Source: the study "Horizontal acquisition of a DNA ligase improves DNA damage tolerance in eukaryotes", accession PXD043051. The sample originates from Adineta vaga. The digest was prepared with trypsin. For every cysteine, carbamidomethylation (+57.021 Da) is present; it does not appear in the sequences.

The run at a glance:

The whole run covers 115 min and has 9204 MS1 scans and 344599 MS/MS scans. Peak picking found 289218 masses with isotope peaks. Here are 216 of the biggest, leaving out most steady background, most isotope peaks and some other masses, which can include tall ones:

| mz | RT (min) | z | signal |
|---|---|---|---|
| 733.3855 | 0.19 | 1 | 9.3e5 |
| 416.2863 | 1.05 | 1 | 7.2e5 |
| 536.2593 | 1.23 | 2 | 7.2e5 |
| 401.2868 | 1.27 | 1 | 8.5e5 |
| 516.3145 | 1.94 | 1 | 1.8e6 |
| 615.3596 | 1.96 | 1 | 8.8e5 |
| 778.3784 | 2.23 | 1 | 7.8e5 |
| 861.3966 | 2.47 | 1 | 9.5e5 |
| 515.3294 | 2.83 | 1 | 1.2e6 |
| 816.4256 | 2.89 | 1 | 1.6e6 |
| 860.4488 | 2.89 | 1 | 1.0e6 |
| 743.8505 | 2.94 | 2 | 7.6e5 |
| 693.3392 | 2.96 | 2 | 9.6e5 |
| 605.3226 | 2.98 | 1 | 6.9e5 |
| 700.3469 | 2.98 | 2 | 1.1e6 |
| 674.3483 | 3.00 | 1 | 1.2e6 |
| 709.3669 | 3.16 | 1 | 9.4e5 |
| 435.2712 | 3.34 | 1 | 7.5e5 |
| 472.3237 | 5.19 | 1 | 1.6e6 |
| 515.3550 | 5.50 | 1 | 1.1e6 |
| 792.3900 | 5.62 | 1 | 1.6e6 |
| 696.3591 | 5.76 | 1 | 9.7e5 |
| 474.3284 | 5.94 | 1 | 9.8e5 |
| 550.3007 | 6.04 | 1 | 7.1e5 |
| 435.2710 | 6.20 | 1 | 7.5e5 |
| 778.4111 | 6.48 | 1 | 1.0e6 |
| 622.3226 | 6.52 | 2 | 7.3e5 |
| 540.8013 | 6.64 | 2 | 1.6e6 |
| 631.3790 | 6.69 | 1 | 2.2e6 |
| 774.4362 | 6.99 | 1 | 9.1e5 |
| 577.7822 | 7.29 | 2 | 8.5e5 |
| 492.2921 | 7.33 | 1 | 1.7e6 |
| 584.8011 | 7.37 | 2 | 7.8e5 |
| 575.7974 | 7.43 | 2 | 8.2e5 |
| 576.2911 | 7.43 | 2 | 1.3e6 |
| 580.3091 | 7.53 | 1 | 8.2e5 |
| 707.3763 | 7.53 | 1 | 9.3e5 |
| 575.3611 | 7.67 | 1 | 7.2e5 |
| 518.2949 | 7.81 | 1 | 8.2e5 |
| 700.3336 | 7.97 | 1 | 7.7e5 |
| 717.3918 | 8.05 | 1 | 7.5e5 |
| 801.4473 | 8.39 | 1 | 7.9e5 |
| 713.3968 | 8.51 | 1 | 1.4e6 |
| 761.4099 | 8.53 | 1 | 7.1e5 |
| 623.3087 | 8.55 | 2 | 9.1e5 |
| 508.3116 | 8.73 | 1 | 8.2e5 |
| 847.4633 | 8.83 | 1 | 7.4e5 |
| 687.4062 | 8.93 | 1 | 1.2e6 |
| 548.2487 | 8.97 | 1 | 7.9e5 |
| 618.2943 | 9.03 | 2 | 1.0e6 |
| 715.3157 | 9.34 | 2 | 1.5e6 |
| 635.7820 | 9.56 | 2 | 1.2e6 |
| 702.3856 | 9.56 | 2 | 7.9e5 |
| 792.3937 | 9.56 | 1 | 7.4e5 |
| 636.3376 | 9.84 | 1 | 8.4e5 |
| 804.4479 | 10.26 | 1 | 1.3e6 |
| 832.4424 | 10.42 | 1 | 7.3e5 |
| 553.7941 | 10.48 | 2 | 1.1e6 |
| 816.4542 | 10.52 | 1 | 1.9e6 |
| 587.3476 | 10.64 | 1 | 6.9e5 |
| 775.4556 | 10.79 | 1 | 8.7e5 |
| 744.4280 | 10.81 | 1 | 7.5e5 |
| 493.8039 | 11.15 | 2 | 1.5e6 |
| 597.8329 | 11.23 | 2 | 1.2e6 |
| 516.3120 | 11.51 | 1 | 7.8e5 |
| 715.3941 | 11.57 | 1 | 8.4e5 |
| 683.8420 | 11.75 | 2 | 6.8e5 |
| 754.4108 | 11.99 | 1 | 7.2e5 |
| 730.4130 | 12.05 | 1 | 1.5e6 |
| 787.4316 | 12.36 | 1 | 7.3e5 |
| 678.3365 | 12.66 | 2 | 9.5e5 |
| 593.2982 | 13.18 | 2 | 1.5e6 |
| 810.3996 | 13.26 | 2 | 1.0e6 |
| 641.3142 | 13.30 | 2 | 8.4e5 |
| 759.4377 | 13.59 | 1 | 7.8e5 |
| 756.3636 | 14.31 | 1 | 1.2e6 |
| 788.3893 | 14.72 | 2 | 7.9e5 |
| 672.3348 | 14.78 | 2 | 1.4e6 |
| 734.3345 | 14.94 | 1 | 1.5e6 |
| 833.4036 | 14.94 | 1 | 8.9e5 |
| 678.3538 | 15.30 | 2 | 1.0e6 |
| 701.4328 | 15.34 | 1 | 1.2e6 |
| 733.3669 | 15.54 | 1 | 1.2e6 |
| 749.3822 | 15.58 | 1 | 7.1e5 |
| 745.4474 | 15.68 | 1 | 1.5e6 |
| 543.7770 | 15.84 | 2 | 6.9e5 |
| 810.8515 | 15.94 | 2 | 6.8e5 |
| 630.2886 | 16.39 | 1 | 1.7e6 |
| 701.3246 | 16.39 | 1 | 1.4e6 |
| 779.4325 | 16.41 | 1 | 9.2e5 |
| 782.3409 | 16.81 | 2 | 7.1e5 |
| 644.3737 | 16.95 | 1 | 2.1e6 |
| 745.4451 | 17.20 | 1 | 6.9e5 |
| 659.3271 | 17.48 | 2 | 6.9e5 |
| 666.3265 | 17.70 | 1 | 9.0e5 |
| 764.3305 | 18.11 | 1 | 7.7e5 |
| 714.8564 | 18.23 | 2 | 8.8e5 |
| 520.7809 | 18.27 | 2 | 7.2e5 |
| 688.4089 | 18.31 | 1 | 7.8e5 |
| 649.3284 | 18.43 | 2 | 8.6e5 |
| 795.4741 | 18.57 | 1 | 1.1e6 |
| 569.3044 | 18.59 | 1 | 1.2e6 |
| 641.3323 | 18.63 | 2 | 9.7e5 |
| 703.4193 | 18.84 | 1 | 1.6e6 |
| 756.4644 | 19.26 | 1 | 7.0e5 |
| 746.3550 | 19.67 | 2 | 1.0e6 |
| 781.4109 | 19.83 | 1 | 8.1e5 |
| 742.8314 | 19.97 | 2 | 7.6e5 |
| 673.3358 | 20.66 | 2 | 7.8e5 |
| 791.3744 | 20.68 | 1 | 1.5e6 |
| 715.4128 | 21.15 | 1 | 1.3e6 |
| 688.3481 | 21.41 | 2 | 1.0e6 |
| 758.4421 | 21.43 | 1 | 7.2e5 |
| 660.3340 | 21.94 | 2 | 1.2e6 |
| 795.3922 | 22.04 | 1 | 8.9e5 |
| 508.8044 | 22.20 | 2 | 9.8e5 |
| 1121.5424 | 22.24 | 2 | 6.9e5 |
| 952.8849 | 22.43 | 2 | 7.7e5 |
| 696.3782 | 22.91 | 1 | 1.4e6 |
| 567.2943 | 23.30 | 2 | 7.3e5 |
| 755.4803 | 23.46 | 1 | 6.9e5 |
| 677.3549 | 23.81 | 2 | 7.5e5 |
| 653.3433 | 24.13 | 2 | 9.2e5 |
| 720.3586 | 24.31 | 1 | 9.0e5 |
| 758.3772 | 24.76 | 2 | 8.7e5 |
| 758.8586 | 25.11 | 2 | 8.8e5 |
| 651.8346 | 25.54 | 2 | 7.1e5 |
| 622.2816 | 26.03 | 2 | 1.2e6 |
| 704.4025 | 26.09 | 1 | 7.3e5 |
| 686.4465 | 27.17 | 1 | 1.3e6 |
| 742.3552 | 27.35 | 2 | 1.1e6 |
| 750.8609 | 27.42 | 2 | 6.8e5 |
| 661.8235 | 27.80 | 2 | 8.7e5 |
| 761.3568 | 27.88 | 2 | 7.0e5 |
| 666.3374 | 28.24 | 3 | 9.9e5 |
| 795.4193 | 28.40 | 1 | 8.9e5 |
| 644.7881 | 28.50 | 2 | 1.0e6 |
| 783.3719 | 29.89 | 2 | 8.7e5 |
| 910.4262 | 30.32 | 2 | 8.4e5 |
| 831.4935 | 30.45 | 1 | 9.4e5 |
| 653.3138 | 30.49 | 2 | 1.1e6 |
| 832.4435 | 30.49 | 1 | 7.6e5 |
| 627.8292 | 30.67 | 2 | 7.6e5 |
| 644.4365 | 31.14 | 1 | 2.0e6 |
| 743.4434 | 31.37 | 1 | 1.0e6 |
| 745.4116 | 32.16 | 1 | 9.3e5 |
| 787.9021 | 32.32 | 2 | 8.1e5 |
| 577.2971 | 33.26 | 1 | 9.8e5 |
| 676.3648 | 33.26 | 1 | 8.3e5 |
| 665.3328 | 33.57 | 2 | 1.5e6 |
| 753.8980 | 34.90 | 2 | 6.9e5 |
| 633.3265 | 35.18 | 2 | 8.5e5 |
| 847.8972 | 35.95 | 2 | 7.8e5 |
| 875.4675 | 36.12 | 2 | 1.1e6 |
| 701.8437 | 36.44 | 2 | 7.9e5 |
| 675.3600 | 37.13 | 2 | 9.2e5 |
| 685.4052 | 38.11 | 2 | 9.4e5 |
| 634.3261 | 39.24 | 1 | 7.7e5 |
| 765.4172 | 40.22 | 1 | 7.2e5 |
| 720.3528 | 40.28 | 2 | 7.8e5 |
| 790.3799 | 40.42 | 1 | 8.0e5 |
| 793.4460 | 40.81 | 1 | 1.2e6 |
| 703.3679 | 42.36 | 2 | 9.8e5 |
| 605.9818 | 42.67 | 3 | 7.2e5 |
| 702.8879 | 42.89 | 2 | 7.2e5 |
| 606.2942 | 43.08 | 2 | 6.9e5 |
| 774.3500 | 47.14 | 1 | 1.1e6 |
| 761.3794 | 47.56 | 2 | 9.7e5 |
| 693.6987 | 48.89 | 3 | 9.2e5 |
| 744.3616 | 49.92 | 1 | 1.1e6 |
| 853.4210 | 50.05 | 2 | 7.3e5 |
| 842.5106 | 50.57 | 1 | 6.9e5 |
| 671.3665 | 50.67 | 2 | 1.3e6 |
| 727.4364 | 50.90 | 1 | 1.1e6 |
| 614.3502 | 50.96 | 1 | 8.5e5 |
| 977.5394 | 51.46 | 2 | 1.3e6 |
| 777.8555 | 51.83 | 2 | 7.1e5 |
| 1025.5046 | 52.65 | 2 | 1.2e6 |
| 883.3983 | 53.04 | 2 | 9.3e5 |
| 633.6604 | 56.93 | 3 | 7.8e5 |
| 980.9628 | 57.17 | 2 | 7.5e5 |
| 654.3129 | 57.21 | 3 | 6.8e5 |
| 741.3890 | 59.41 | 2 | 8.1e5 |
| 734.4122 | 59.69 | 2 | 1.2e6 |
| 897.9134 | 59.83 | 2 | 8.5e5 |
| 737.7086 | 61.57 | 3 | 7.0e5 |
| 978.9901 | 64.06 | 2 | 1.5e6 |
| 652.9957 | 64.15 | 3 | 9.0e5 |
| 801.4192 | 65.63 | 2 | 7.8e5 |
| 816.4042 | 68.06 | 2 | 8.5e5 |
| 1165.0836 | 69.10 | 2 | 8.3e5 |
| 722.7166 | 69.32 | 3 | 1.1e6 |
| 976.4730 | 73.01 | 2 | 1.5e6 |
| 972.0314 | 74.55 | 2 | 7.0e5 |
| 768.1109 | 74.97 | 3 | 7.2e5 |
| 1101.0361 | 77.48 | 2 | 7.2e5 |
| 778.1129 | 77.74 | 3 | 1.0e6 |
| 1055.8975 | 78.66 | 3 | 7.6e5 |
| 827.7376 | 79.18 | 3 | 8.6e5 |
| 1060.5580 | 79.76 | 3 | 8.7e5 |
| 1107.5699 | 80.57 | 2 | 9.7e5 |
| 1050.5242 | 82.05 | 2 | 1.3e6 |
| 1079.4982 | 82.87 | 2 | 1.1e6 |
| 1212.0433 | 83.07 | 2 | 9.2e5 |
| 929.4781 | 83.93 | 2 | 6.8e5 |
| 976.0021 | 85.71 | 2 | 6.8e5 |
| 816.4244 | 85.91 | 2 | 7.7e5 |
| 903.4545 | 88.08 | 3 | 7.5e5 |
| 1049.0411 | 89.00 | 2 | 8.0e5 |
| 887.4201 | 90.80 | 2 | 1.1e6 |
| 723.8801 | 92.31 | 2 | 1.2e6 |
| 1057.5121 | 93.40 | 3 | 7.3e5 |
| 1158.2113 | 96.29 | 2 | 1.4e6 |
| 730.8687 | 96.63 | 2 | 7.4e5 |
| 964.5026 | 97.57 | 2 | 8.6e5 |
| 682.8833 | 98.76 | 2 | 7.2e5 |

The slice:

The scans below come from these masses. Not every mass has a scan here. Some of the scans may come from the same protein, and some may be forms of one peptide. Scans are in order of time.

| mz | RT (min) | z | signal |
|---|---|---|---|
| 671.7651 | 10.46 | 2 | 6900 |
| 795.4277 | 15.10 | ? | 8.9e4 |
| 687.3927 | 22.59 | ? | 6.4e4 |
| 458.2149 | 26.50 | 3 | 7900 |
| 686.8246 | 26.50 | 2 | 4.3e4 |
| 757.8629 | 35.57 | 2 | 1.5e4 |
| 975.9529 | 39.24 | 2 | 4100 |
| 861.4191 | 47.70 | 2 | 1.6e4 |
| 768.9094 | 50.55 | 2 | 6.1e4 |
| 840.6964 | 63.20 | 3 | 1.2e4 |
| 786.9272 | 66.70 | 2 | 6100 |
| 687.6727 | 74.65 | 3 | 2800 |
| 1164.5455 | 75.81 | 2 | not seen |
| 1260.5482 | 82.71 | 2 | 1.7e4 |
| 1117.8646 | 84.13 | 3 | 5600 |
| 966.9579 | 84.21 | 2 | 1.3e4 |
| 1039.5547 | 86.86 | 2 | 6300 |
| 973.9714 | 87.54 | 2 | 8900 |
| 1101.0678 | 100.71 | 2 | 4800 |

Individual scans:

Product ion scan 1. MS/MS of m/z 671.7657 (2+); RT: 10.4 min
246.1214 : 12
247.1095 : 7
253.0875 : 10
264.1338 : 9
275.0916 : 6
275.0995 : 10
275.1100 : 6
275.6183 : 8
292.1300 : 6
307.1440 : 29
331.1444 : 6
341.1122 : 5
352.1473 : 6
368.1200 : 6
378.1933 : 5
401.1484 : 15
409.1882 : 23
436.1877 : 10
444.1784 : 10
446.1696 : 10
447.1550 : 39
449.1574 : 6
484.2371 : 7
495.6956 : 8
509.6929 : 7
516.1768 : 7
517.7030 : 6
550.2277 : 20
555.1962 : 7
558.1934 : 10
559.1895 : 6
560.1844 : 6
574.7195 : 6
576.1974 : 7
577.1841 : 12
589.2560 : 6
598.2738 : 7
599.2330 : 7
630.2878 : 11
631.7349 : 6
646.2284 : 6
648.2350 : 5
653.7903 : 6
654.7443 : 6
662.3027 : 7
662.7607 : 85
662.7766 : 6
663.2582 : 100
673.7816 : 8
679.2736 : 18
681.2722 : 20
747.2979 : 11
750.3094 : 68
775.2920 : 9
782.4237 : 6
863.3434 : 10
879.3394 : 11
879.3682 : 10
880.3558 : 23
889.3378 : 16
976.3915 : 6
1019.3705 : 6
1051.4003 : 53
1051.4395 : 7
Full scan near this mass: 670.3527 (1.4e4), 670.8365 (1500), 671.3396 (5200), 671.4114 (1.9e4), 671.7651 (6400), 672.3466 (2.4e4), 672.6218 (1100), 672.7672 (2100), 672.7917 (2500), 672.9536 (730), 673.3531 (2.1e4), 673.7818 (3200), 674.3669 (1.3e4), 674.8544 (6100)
Best candidate: QYGEDAENECK (prob. 0.98)
Source protein: Damage-control phosphatase ARMT1 (VCS650_LOCUS9143, A0A813ZG84, Adineta steineri)
Peaks accounted for:
264.1338 → a2
275.0995 → b2-NH3
292.1300 → b2
307.1440 → y2
331.1444 → b3-H2O
436.1877 → y3
550.2277 → y4
576.1974 → b5-NH3
662.7607 → parent-H2O²⁺
663.2582 → parent-NH3²⁺
679.2736 → y5
750.3094 → y6
775.2920 → b7-H2O
889.3378 → b8-H2O
1051.4003 → y9

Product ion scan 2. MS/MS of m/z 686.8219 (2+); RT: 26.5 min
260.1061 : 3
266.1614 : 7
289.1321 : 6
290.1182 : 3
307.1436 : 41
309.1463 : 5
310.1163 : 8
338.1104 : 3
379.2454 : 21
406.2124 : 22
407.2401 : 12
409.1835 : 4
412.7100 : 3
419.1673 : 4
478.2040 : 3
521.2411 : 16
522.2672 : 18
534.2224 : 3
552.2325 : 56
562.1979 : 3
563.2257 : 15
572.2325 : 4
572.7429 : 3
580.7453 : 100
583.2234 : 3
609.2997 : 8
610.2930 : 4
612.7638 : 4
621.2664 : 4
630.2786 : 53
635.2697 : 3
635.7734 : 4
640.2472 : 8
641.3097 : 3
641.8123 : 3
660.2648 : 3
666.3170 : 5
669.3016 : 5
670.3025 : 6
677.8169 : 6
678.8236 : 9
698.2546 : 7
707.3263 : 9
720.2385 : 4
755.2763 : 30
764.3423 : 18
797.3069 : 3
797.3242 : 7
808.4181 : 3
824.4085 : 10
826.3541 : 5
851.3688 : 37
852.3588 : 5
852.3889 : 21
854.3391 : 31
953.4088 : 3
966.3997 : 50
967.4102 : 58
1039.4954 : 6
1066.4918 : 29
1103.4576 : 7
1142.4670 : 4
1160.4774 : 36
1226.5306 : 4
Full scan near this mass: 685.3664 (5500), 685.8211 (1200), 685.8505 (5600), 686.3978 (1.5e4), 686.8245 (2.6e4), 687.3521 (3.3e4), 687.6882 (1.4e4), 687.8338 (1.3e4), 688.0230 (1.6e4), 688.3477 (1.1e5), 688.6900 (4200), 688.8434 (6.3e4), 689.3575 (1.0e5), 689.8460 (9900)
Best candidate: IVGHDSGWDVCK (prob. 0.99)
Source protein: galactosylceramidase (B3G4G4, Adineta vaga)
Peaks accounted for:
260.1061 → internal VC
289.1321 → y2-H2O
290.1182 → y2-NH3
307.1436 → y2
310.1163 → internal GHD
379.2454 → a4
406.2124 → y3
407.2401 → b4
409.1835 → internal VGHD
521.2411 → y4
522.2672 → b5
552.2325 → y9²⁺
572.2325 → y10-NH3²⁺
580.7453 → y10²⁺
609.2997 → b6
621.2664 → y11-H2O²⁺
630.2786 → y11²⁺
666.3170 → b7
677.8169 → parent-H2O²⁺
707.3263 → y5
764.3423 → y6
824.4085 → a8
851.3688 → y7
852.3889 → b8
966.3997 → y8
967.4102 → y8 13C
1066.4918 → b10
1103.4576 → y9
1142.4670 → y10-H2O
1160.4774 → y10
1226.5306 → b11

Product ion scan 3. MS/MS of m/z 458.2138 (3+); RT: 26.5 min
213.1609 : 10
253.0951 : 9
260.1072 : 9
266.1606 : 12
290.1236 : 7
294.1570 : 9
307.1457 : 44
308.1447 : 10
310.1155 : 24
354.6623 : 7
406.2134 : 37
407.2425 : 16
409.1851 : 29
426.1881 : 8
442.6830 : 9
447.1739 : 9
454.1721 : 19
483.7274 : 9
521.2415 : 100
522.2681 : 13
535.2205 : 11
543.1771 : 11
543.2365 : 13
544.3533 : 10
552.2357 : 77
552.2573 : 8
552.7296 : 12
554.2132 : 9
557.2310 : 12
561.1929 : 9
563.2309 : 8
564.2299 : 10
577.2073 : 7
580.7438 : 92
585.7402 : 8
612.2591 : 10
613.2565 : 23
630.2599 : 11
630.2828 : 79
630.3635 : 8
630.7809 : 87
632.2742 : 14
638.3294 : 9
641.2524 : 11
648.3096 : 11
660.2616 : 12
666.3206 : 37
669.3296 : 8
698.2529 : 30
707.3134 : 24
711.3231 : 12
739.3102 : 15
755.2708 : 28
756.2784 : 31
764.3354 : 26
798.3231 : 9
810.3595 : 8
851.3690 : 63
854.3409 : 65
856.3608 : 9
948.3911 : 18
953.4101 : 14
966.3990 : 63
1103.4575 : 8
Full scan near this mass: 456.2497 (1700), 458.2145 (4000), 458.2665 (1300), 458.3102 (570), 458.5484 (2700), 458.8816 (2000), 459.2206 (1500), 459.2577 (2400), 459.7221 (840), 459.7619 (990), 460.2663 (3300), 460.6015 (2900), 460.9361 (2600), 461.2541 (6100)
The same neutral mass as scan 2, at another charge and at about the same time. Recurring here: scan 2's y5, y6, y7, y8, y9, y9²⁺, y10²⁺ and y11²⁺.
Best candidate: IVGHDSGWDVCK (prob. 0.99)
Source protein: galactosylceramidase (B3G4G4, Adineta vaga)
Peaks accounted for:
213.1609 → b2
253.0951 → internal HD
260.1072 → internal VC
294.1570 → internal VGH
307.1457 → y2
310.1155 → internal GHD
406.2134 → y3
407.2425 → b4
409.1851 → internal VGHD
426.1881 → y7²⁺
521.2415 → y4
522.2681 → b5
543.2365 → y9-H2O²⁺
552.2357 → y9²⁺
580.7438 → y10²⁺
630.2828 → y11²⁺
630.7809 → y11²⁺ 13C
638.3294 → a7
648.3096 → b7-H2O
666.3206 → b7
707.3134 → y5
764.3354 → y6
851.3690 → y7
948.3911 → y8-H2O
966.3990 → y8
1103.4575 → y9

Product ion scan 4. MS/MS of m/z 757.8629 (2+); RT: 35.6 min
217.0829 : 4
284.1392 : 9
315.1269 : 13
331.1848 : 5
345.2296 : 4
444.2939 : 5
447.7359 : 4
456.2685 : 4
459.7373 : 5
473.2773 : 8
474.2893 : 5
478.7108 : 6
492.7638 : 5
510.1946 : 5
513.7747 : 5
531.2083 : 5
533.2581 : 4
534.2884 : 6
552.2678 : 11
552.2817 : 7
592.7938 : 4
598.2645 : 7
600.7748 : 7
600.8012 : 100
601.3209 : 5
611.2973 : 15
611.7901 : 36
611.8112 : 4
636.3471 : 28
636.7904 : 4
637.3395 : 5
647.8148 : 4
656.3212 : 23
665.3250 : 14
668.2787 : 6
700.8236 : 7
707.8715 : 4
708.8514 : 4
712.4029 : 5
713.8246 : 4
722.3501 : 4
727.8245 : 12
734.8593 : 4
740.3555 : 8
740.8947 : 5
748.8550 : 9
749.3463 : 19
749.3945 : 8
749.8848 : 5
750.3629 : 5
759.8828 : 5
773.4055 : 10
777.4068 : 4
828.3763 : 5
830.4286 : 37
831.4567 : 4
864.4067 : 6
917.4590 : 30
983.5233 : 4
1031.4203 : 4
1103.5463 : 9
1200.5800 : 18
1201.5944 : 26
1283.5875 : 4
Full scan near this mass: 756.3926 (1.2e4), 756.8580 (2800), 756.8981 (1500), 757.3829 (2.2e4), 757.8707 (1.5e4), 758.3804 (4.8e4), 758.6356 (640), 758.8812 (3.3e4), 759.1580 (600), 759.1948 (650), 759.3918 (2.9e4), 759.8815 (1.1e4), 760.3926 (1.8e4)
Best candidate: ANEPWSGHYQIGR (prob. 0.99)
Source protein: galactosylceramidase (B3G4G4, Adineta vaga)
Peaks accounted for:
284.1392 → internal PW
315.1269 → b3
345.2296 → y3
473.2773 → y4
552.2678 → y9²⁺
598.2645 → b5
600.8012 → y10²⁺
636.3471 → y5
656.3212 → y11-H2O²⁺
665.3250 → y11²⁺
668.2787 → b6-NH3
713.8246 → y12-NH3²⁺
722.3501 → y12²⁺
748.8550 → parent-H2O²⁺
749.3463 → parent-NH3²⁺
773.4055 → y6
830.4286 → y7
917.4590 → y8
1103.5463 → y9
1200.5800 → y10
1283.5875 → b11

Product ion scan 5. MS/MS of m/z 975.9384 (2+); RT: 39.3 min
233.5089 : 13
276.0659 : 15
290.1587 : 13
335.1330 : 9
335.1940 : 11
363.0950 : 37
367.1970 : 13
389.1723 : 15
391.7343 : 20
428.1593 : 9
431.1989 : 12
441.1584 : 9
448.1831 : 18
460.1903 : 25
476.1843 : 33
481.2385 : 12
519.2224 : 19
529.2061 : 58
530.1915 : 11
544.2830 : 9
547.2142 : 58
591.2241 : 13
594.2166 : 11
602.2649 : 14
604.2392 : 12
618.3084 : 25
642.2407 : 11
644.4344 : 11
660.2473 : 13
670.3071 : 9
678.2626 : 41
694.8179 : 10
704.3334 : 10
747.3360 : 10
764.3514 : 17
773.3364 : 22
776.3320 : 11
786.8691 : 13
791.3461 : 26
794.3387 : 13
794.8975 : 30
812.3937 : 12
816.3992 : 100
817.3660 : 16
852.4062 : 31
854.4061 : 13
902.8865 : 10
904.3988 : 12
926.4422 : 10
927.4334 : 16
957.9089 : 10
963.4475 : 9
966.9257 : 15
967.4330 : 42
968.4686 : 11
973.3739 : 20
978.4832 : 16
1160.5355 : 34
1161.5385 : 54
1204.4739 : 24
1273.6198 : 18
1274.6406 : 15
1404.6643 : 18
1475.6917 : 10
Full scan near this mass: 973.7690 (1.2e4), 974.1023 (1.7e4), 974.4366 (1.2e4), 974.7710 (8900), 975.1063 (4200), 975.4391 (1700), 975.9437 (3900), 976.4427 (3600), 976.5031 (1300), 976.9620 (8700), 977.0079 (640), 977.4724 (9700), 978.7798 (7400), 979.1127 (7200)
Best candidate: SCDLAMLSEQPTHNGYK (prob. 0.99)
Source protein: mannosyl-oligosaccharide 1,3-1,6-alpha-mannosidase (XAT740_LOCUS19072, A0A814Q6G6, Adineta ricciae)
Peaks accounted for:
276.0659 → internal CD
335.1330 → internal NGY
363.0950 → b3
367.1970 → y3
431.1989 → internal DLAM
460.1903 → internal CDLA
476.1843 → b4
481.2385 → y4
519.2224 → a5
529.2061 → b5-H2O
547.2142 → b5
618.3084 → y5
660.2473 → b6-H2O
678.2626 → b6
773.3364 → b7-H2O
791.3461 → b7
794.8975 → y14²⁺
816.3992 → y7
852.4062 → y15²⁺
902.8865 → b16²⁺
926.4422 → y8-H2O
927.4334 → y8-NH3
966.9257 → parent-H2O²⁺
967.4330 → parent-NH3²⁺
1160.5355 → y10
1273.6198 → y11
1404.6643 → y12
1475.6917 → y13

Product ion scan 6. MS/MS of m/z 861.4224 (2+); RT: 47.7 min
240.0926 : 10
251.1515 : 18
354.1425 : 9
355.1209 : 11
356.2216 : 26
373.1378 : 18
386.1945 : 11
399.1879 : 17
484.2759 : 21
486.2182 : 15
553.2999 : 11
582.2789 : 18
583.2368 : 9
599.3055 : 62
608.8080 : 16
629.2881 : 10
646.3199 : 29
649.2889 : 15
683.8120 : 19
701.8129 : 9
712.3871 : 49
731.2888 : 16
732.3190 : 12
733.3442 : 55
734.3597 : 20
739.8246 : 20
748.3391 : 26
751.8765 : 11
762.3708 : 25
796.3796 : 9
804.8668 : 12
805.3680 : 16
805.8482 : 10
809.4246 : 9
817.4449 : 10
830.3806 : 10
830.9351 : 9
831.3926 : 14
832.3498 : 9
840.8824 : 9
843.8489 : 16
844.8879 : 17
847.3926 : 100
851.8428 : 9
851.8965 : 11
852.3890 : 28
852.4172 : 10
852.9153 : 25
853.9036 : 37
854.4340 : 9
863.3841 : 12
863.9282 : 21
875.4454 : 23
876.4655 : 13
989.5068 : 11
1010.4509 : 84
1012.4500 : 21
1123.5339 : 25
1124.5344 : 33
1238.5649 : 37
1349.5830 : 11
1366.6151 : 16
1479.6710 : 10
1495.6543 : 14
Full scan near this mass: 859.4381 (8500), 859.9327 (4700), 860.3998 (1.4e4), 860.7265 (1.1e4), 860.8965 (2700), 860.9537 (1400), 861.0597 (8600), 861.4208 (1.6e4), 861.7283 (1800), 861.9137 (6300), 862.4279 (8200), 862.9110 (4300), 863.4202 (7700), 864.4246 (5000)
Best candidate: ILEQDLYNSNEDLR (prob. 0.99)
Source protein: Aminotransferase class V domain-containing protein (EDS130_LOCUS30794, A0A815EB33, Adineta ricciae)
Peaks accounted for:
356.2216 → b3
373.1378 → internal EQD
484.2759 → b4
486.2182 → internal LEQD
582.2789 → b5-NH3
599.3055 → b5
629.2881 → y5-NH3
646.3199 → y5
683.8120 → y11²⁺
712.3871 → b6
733.3442 → y6
739.8246 → y12-NH3²⁺
748.3391 → y12²⁺
796.3796 → y13-NH3²⁺
804.8668 → y13²⁺
805.3680 → y13²⁺ 13C
847.3926 → y7
852.4172 → parent-H2O²⁺
852.9153 → parent-NH3²⁺
875.4454 → b7
989.5068 → b8
1010.4509 → y8
1123.5339 → y9
1124.5344 → y9 13C
1238.5649 → y10
1349.5830 → y11-NH3
1366.6151 → y11
1495.6543 → y12

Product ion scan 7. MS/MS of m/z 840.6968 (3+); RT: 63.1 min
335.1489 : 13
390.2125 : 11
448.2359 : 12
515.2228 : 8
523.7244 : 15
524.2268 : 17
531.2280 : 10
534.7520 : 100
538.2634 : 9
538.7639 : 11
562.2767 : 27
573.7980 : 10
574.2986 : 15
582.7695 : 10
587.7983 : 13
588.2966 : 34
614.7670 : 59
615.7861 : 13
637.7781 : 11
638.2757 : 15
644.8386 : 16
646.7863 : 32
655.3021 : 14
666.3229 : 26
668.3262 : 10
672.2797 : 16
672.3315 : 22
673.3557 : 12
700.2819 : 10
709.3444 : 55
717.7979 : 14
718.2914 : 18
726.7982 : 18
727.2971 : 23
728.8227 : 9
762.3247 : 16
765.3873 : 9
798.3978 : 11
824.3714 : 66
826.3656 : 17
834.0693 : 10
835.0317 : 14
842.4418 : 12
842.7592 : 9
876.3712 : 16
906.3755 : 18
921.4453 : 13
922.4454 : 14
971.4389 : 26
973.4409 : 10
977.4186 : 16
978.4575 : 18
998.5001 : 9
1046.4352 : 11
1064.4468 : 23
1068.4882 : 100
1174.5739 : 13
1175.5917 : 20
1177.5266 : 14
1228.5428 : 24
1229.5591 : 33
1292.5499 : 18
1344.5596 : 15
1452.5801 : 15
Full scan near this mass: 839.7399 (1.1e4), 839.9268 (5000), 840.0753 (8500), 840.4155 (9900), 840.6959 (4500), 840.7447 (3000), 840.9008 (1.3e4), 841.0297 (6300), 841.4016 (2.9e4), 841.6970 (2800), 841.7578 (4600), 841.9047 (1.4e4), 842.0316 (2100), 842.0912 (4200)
Best candidate: LQWSSEDMSLDYDTGSLCWAR (prob. 0.40); or IQWSSEDMSLDYDTGSLCWAR (prob. 0.20); or another sequence or form (prob. 0.40)
I/L variants: identical fragment masses.
Source protein: galactosylceramidase (B3G4G4, Adineta vaga), if the peptide is right
Fragments explained for the leading candidate:
614.7670 → y10²⁺
672.2797 → y11²⁺
728.8227 → y12²⁺
835.0317 → parent-NH3³⁺
977.4186 → b8
1046.4352 → b9-H2O
1064.4468 → b9
1177.5266 → b10
1228.5428 → y10
1292.5499 → b11

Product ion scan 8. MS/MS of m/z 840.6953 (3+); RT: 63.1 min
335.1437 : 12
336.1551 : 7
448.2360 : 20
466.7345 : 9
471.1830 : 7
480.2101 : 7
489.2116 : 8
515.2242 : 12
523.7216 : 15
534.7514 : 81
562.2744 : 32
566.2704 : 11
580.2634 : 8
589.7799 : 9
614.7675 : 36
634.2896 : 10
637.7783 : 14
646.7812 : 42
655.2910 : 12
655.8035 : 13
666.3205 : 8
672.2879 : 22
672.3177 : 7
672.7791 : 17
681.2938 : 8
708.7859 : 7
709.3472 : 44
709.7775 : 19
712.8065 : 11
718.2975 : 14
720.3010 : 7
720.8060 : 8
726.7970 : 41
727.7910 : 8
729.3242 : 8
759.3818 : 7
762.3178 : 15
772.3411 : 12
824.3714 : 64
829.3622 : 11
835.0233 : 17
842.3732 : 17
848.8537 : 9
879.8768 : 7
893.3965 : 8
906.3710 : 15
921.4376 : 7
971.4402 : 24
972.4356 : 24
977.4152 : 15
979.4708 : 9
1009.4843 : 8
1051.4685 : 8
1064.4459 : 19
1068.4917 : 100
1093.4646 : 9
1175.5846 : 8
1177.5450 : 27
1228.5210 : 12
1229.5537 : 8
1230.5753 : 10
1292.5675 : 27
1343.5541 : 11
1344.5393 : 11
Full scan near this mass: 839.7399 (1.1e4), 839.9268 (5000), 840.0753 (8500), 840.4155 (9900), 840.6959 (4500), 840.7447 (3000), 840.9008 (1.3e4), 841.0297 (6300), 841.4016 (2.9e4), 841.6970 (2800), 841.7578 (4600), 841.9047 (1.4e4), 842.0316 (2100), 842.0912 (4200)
Best candidate: LQWSSEDMSLDYDTGSLCWAR (prob. 0.40); or IQWSSEDMSLDYDTGSLCWAR (prob. 0.20); or another sequence or form (prob. 0.40)
I/L variants: identical fragment masses.
Source protein: galactosylceramidase (B3G4G4, Adineta vaga), if the peptide is right
Fragments explained for the leading candidate:
614.7675 → y10²⁺
672.2879 → y11²⁺
772.3411 → y13²⁺
829.3622 → y14-NH3²⁺
835.0233 → parent-NH3³⁺
977.4152 → b8
1064.4459 → b9
1228.5210 → y10
1292.5675 → b11
1343.5541 → y11

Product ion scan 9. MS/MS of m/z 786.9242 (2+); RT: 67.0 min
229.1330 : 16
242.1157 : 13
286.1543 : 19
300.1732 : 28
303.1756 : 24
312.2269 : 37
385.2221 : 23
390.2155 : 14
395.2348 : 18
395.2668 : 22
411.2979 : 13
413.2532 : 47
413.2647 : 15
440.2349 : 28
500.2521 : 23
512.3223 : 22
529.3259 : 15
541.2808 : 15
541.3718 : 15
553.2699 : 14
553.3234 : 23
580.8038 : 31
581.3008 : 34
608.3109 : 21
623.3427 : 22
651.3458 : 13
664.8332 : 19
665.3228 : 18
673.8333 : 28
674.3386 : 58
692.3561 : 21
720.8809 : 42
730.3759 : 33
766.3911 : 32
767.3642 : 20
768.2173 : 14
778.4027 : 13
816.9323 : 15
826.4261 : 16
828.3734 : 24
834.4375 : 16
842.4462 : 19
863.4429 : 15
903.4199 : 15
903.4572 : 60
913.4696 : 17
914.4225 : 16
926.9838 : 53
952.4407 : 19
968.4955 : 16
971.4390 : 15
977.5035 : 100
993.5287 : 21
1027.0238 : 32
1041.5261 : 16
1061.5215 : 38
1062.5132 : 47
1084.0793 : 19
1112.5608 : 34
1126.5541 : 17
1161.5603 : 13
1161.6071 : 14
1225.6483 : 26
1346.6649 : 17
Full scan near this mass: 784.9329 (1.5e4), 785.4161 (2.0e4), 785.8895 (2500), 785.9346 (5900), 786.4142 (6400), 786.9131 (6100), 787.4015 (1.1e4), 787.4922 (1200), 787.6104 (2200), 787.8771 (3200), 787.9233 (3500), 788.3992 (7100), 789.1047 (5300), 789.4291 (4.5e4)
Best candidate: LLWVSAHWGQFTK (prob. 0.99)
Source protein: galactosylceramidase (B3G4G4, Adineta vaga)
Peaks accounted for:
395.2348 → y3
413.2532 → b3
512.3223 → b4
580.8038 → y10²⁺
581.3008 → b10-NH3²⁺
664.8332 → y11-H2O²⁺
665.3228 → y11-NH3²⁺
673.8333 → y11²⁺
730.3759 → y12²⁺
766.3911 → y6
778.4027 → parent-NH3²⁺
903.4572 → y7
993.5287 → b8
1061.5215 → y9
1161.6071 → b10-NH3
1346.6649 → y11

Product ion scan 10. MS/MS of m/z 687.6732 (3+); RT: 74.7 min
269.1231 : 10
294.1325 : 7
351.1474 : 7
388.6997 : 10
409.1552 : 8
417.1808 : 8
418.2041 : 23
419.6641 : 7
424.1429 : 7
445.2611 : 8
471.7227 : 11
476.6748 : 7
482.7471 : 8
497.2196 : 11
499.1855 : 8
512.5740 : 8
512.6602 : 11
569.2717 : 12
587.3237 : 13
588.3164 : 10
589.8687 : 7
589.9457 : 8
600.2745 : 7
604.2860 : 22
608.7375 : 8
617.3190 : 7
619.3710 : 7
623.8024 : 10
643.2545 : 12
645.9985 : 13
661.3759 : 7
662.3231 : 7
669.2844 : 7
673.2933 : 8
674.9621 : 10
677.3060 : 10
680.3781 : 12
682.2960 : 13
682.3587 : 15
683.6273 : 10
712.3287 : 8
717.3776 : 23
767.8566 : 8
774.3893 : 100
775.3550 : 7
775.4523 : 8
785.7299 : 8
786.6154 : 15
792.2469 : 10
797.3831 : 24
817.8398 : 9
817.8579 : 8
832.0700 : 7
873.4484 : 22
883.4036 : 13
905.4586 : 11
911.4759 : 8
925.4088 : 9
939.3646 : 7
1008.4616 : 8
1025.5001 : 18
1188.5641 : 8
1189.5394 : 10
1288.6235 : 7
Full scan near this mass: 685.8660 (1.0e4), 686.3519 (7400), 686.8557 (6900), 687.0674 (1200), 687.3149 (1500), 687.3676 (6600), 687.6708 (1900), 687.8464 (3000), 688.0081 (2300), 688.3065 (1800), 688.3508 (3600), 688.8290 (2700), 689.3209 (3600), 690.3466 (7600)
Best candidate: KYYNLDIDYVGIWNER (prob. 0.99)
Source protein: galactosylceramidase (B3G4G4, Adineta vaga)
Peaks accounted for:
294.1325 → y4-NH3²⁺
418.2041 → y3
569.2717 → b4
604.2860 → y4
682.3587 → b5
717.3776 → y5
774.3893 → y6
797.3831 → b6
873.4484 → y7
1008.4616 → b8-NH3
1025.5001 → b8
1188.5641 → b9

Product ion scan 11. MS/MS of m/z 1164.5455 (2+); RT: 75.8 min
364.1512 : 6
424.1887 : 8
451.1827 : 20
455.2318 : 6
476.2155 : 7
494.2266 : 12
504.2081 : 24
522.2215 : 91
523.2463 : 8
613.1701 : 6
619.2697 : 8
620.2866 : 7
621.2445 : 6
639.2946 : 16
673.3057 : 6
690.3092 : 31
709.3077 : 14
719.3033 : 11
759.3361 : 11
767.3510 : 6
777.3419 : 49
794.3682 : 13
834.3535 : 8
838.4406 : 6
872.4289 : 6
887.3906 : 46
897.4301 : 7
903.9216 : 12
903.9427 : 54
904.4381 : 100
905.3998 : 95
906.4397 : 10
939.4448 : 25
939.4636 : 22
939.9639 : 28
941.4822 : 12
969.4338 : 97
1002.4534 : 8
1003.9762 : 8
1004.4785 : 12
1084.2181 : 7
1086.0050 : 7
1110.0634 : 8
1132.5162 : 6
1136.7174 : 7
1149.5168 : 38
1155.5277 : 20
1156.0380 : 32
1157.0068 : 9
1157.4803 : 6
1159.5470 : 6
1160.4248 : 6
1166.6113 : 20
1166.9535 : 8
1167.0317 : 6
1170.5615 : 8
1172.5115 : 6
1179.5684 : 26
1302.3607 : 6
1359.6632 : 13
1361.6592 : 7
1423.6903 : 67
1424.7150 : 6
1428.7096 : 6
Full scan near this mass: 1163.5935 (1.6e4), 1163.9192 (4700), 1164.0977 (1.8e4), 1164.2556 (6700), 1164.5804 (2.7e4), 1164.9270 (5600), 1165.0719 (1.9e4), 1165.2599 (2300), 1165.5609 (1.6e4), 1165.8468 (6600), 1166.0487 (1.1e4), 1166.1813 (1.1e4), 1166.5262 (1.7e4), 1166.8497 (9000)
Best candidate: GTYEAPASQPFPLPYADNFDK (prob. 0.99)
Source protein: galactosylceramidase (B3G4G4, Adineta vaga)
Peaks accounted for:
364.1512 → internal YEA
451.1827 → b4
494.2266 → a5
504.2081 → b5-H2O
522.2215 → b5
523.2463 → y4
619.2697 → b6
621.2445 → y5-NH3
690.3092 → b7
709.3077 → y6
759.3361 → b8-H2O
777.3419 → b8
887.3906 → b9-H2O
903.9427 → y16²⁺
904.4381 → y16²⁺ 13C
905.3998 → b9
939.4636 → y17²⁺
939.9639 → y17²⁺ 13C
969.4338 → y8
1002.4534 → b10
1003.9762 → y18²⁺
1004.4785 → y18²⁺ 13C
1149.5168 → b11
1155.5277 → parent-H2O²⁺
1156.0380 → parent-NH3²⁺
1179.5684 → y10
1359.6632 → b13
1423.6903 → y12

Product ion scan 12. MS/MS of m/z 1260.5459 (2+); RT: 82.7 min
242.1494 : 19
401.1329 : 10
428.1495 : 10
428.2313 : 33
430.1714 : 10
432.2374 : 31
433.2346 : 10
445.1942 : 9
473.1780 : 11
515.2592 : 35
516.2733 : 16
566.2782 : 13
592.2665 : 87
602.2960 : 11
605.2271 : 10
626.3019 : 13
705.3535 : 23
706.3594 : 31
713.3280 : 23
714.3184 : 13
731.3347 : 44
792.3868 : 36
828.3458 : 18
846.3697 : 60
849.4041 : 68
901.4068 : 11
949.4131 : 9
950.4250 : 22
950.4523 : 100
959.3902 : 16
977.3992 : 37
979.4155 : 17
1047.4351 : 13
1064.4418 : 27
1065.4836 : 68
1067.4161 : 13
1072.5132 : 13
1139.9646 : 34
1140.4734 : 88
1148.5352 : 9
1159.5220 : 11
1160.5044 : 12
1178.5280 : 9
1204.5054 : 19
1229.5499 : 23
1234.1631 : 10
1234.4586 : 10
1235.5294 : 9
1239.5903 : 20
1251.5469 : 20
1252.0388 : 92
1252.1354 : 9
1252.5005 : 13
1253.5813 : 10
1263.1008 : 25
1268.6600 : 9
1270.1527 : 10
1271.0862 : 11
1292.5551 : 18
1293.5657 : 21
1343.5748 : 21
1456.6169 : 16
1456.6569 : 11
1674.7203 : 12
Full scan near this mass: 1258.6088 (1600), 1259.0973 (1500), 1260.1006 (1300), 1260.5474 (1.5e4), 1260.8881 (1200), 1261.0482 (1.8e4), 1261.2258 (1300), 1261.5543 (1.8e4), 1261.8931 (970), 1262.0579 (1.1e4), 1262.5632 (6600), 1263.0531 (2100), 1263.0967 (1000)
Best candidate: LQWSSEDMSLDYDTGSLCWAR (prob. 0.65); or IQWSSEDMSLDYDTGSLCWAR (prob. 0.35)
I/L variants: identical fragment masses.
Source protein: galactosylceramidase (B3G4G4, Adineta vaga)
Fragments explained for the leading candidate:
242.1494 → b2
428.2313 → b3
432.2374 → y3
515.2592 → b4
592.2665 → y4
602.2960 → b5
705.3535 → y5
713.3280 → b6-H2O
714.3184 → b6-NH3
731.3347 → b6
792.3868 → y6
828.3458 → b7-H2O
846.3697 → b7
849.4041 → y7
949.4131 → a8
950.4523 → y8
959.3902 → b8-H2O
977.3992 → b8
1064.4418 → b9
1065.4836 → y9
1139.9646 → y19²⁺
1140.4734 → y19²⁺ 13C
1159.5220 → b10-H2O
1160.5044 → b10-NH3
1251.5469 → parent-H2O²⁺
1252.0388 → parent-NH3²⁺
1292.5551 → b11
1293.5657 → b11 13C
1343.5748 → y11
1456.6569 → y12
1674.7203 → y14

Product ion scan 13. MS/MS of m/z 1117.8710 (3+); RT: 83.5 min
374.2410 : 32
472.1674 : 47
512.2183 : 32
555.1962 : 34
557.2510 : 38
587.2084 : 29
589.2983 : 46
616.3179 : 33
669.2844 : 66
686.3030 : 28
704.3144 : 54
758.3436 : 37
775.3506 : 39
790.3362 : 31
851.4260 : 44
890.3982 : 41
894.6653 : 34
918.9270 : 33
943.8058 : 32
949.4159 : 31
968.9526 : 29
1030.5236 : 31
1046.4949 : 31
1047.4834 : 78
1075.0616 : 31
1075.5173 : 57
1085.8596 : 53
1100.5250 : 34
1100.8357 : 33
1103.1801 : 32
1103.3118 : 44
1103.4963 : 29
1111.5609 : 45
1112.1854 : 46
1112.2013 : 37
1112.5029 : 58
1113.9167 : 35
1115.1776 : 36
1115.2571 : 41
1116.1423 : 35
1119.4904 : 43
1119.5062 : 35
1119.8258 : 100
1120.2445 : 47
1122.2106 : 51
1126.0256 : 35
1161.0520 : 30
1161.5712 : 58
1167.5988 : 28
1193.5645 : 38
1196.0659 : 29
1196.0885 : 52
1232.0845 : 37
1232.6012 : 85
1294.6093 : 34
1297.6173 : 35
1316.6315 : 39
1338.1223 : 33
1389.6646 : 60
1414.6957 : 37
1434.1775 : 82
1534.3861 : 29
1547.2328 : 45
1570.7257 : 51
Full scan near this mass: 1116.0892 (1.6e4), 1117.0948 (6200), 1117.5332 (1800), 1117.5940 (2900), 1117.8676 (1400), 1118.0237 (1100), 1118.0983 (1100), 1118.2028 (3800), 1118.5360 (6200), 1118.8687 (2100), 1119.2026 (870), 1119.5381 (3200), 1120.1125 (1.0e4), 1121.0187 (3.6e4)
Best candidate: TLASDSEWAAAVDVVGSHYVGSSIASDCAALNK (prob. 0.60); or another sequence or form (prob. 0.40)
Source protein: galactosylceramidase (B3G4G4, Adineta vaga), if the peptide is right
Peaks accounted for:
374.2410 → y3
557.2510 → b6-H2O
686.3030 → b7-H2O
704.3144 → b7
890.3982 → b8
918.9270 → y18²⁺
1046.4949 → y31³⁺
1075.5173 → y21²⁺
1103.4963 → b11
1112.1854 → parent-NH3³⁺
1196.0885 → y24²⁺

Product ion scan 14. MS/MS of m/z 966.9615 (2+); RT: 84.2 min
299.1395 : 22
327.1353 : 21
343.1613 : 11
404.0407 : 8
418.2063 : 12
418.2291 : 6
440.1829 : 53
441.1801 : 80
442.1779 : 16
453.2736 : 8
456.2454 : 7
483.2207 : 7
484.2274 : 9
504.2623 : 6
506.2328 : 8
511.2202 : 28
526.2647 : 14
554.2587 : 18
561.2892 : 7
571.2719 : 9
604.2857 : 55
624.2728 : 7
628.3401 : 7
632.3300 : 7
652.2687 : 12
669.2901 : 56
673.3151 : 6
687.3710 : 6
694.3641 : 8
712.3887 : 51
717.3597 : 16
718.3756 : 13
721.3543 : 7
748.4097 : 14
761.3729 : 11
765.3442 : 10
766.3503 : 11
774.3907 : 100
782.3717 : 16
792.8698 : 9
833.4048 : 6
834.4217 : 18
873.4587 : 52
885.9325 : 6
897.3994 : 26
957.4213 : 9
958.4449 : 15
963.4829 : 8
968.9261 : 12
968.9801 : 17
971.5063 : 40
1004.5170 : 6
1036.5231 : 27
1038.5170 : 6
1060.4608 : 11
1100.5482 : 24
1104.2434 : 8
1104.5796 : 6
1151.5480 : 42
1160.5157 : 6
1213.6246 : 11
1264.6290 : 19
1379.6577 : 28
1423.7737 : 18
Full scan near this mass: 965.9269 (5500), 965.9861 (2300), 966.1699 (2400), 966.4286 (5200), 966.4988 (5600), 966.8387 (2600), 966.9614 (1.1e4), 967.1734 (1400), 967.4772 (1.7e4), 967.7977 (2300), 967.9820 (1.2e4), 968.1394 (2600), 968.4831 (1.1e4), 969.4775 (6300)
Relative to scan 10, this peptide measures about 128.09 Da lighter. The peaks in common include that scan's y3, y4, y6 and y7. Shifted by that mass: scan 10's b4 to 441.1801 (b3 here), b5 to 554.2587 (b4 here), b6 to 669.2901 (b5 here), b8 to 897.3994 (b7 here), b9 to 1060.4608 (b8 here).
Best candidate: YYNLDIDYVGIWNER (prob. 0.99)
Source protein: galactosylceramidase (B3G4G4, Adineta vaga)
Peaks accounted for:
299.1395 → a2
327.1353 → b2
343.1613 → internal NLD
418.2063 → y3
441.1801 → b3
456.2454 → internal NLDI
526.2647 → a4
554.2587 → b4
604.2857 → y4
652.2687 → b5-NH3
669.2901 → b5
717.3597 → y5
765.3442 → b6-NH3
774.3907 → y6
782.3717 → b6
873.4587 → y7
897.3994 → b7
958.4449 → parent-NH3²⁺
1036.5231 → y8
1060.4608 → b8
1151.5480 → y9
1264.6290 → y10
1379.6577 → y11

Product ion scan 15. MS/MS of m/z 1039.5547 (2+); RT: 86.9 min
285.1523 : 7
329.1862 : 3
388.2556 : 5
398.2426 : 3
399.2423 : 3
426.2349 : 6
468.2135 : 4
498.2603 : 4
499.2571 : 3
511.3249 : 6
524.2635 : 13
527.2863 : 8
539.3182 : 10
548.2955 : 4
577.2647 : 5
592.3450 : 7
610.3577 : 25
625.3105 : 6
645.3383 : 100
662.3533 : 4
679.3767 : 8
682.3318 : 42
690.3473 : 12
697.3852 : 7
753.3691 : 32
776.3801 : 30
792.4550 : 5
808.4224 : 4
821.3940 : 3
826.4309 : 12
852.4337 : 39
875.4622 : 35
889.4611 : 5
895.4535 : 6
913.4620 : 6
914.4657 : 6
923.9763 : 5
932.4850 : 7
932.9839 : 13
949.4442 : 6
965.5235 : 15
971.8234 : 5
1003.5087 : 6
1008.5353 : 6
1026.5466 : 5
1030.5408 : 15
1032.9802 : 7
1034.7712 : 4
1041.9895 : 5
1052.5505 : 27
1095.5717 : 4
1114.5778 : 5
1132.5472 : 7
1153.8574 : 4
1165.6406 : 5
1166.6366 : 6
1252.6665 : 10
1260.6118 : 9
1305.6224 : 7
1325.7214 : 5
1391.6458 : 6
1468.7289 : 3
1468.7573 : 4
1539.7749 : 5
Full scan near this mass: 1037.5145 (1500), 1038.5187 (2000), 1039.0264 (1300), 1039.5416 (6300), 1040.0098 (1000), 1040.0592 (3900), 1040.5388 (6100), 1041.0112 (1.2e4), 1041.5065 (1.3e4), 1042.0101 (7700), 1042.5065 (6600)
Best candidate: ITNPIASESISIVAGTWYR (prob. 0.99)
Source protein: galactosylceramidase (B3G4G4, Adineta vaga)
Peaks accounted for:
329.1862 → b3
398.2426 → a4
426.2349 → b4
511.3249 → a5
524.2635 → y3
539.3182 → b5
592.3450 → b6-H2O
610.3577 → b6
625.3105 → y4
679.3767 → b7-H2O
682.3318 → y5
697.3852 → b7
753.3691 → y6
808.4224 → b8-H2O
826.4309 → b8
852.4337 → y7
875.4622 → y16²⁺
895.4535 → b9-H2O
913.4620 → b9
914.4657 → b9 13C
923.9763 → y17-NH3²⁺
932.4850 → y17²⁺
932.9839 → y17²⁺ 13C
965.5235 → y8
1008.5353 → b10-H2O
1026.5466 → b10
1030.5408 → parent-H2O²⁺
1052.5505 → y9
1095.5717 → b11-H2O
1165.6406 → y10
1166.6366 → y10 13C
1252.6665 → y11
1325.7214 → b13
1468.7289 → y13
1539.7749 → y14

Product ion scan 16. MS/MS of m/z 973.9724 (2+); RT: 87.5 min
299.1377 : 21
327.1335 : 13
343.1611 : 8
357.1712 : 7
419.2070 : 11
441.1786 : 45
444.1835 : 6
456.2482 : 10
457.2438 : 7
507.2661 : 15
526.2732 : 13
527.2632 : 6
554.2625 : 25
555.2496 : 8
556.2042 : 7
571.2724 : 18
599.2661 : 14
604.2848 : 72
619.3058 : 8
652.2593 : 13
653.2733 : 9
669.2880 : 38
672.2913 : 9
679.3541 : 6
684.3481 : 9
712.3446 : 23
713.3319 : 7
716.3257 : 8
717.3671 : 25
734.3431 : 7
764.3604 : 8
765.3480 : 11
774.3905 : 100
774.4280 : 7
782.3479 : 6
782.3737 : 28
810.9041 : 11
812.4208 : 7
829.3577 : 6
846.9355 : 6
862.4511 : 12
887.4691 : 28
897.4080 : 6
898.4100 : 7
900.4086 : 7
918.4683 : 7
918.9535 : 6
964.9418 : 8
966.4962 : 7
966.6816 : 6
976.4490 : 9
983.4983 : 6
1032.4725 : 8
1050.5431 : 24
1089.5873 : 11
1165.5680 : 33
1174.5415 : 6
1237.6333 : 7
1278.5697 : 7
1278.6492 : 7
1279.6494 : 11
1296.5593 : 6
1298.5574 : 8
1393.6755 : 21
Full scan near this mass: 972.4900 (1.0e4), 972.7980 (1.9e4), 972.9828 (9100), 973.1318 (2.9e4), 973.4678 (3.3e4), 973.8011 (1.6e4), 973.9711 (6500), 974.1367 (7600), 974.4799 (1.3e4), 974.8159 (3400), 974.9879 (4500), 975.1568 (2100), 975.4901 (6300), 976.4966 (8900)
Best candidate: none found

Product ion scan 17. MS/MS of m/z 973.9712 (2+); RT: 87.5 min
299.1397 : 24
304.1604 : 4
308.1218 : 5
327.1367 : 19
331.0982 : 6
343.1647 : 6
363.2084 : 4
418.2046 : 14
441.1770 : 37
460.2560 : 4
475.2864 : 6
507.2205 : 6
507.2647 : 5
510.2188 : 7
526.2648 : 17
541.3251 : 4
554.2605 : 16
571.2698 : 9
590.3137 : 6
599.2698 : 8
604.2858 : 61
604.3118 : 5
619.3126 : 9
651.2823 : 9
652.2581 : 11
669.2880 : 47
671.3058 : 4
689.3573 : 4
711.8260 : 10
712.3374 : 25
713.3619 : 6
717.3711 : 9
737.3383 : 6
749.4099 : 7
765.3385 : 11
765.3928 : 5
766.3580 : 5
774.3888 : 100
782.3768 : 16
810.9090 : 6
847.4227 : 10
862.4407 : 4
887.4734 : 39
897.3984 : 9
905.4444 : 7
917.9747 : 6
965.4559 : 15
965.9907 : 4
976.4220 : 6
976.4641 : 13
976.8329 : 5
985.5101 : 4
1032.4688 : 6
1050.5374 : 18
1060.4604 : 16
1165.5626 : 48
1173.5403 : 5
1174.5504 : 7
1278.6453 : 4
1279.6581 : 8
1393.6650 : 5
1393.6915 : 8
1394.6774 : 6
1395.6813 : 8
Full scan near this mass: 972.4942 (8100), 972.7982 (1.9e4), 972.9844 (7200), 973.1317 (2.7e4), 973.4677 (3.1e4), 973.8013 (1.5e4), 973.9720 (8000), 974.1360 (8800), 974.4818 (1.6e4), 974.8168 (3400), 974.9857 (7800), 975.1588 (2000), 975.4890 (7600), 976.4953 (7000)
Best candidate: unidentified

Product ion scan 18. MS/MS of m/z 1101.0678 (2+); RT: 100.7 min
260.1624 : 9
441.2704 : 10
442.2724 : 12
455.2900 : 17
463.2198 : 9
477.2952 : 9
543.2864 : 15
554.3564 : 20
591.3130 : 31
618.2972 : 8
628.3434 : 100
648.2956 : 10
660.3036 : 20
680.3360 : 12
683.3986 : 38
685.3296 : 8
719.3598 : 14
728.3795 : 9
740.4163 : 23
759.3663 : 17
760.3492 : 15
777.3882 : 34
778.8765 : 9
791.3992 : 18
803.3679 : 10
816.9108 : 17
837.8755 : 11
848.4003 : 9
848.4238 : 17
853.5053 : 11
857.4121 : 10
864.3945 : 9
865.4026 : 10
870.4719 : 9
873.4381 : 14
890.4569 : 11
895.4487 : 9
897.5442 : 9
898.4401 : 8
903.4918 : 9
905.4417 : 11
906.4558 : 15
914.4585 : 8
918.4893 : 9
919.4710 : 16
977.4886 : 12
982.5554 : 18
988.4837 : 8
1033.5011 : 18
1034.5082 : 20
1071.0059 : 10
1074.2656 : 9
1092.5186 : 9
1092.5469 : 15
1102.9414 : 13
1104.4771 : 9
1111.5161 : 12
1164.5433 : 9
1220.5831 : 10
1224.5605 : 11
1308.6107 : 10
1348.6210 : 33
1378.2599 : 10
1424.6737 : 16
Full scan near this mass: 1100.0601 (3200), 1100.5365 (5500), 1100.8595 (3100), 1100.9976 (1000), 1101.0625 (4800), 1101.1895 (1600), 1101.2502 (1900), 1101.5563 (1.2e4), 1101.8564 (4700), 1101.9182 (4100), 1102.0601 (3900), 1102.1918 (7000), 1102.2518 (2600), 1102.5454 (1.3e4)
Best candidate: unidentified

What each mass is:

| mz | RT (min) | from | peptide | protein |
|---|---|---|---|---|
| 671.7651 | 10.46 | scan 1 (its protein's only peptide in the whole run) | QYGEDAENECK | Damage-control phosphatase ARMT1 (A0A813ZG84) (rests on one peptide) |
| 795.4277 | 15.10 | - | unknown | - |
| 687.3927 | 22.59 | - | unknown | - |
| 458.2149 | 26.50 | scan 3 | IVGHDSGWDVCK | galactosylceramidase (B3G4G4) |
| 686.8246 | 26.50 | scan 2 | IVGHDSGWDVCK | galactosylceramidase (B3G4G4) |
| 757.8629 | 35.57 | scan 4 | ANEPWSGHYQIGR | galactosylceramidase (B3G4G4) |
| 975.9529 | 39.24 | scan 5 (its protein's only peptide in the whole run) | SCDLAMLSEQPTHNGYK | mannosyl-oligosaccharide 1,3-1,6-alpha-mannosidase (A0A814Q6G6) (rests on one peptide) |
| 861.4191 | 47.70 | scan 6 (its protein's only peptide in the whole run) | ILEQDLYNSNEDLR | Aminotransferase class V domain-containing protein (A0A815EB33) (rests on one peptide) |
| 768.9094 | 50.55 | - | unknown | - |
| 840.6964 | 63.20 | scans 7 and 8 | LQWSSEDMSLDYDTGSLCWAR (only a guess) | galactosylceramidase (B3G4G4), if the peptide is right |
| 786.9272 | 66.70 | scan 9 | LLWVSAHWGQFTK | galactosylceramidase (B3G4G4) |
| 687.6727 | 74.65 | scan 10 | KYYNLDIDYVGIWNER | galactosylceramidase (B3G4G4) |
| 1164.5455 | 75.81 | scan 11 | GTYEAPASQPFPLPYADNFDK | galactosylceramidase (B3G4G4) |
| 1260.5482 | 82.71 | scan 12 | LQWSSEDMSLDYDTGSLCWAR (I or L uncertain) | galactosylceramidase (B3G4G4) |
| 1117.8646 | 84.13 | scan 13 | TLASDSEWAAAVDVVGSHYVGSSIASDCAALNK (uncertain) | galactosylceramidase (B3G4G4), if the peptide is right |
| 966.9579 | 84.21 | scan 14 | YYNLDIDYVGIWNER | galactosylceramidase (B3G4G4) |
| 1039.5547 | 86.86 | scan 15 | ITNPIASESISIVAGTWYR | galactosylceramidase (B3G4G4) |
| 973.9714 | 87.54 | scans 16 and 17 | unknown | - |
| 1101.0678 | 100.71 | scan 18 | unknown | - |

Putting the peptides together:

- Scans 2, 3, 4, 9, 10, 11, 12, 14 and 15: 8 peptides of galactosylceramidase (B3G4G4, Adineta vaga). These scans cover residues 165-180, 203-214, 248-268, 305-330, 454-474 and 587-605 of its 658 residues. Scans 7, 8 and 13 may belong here too.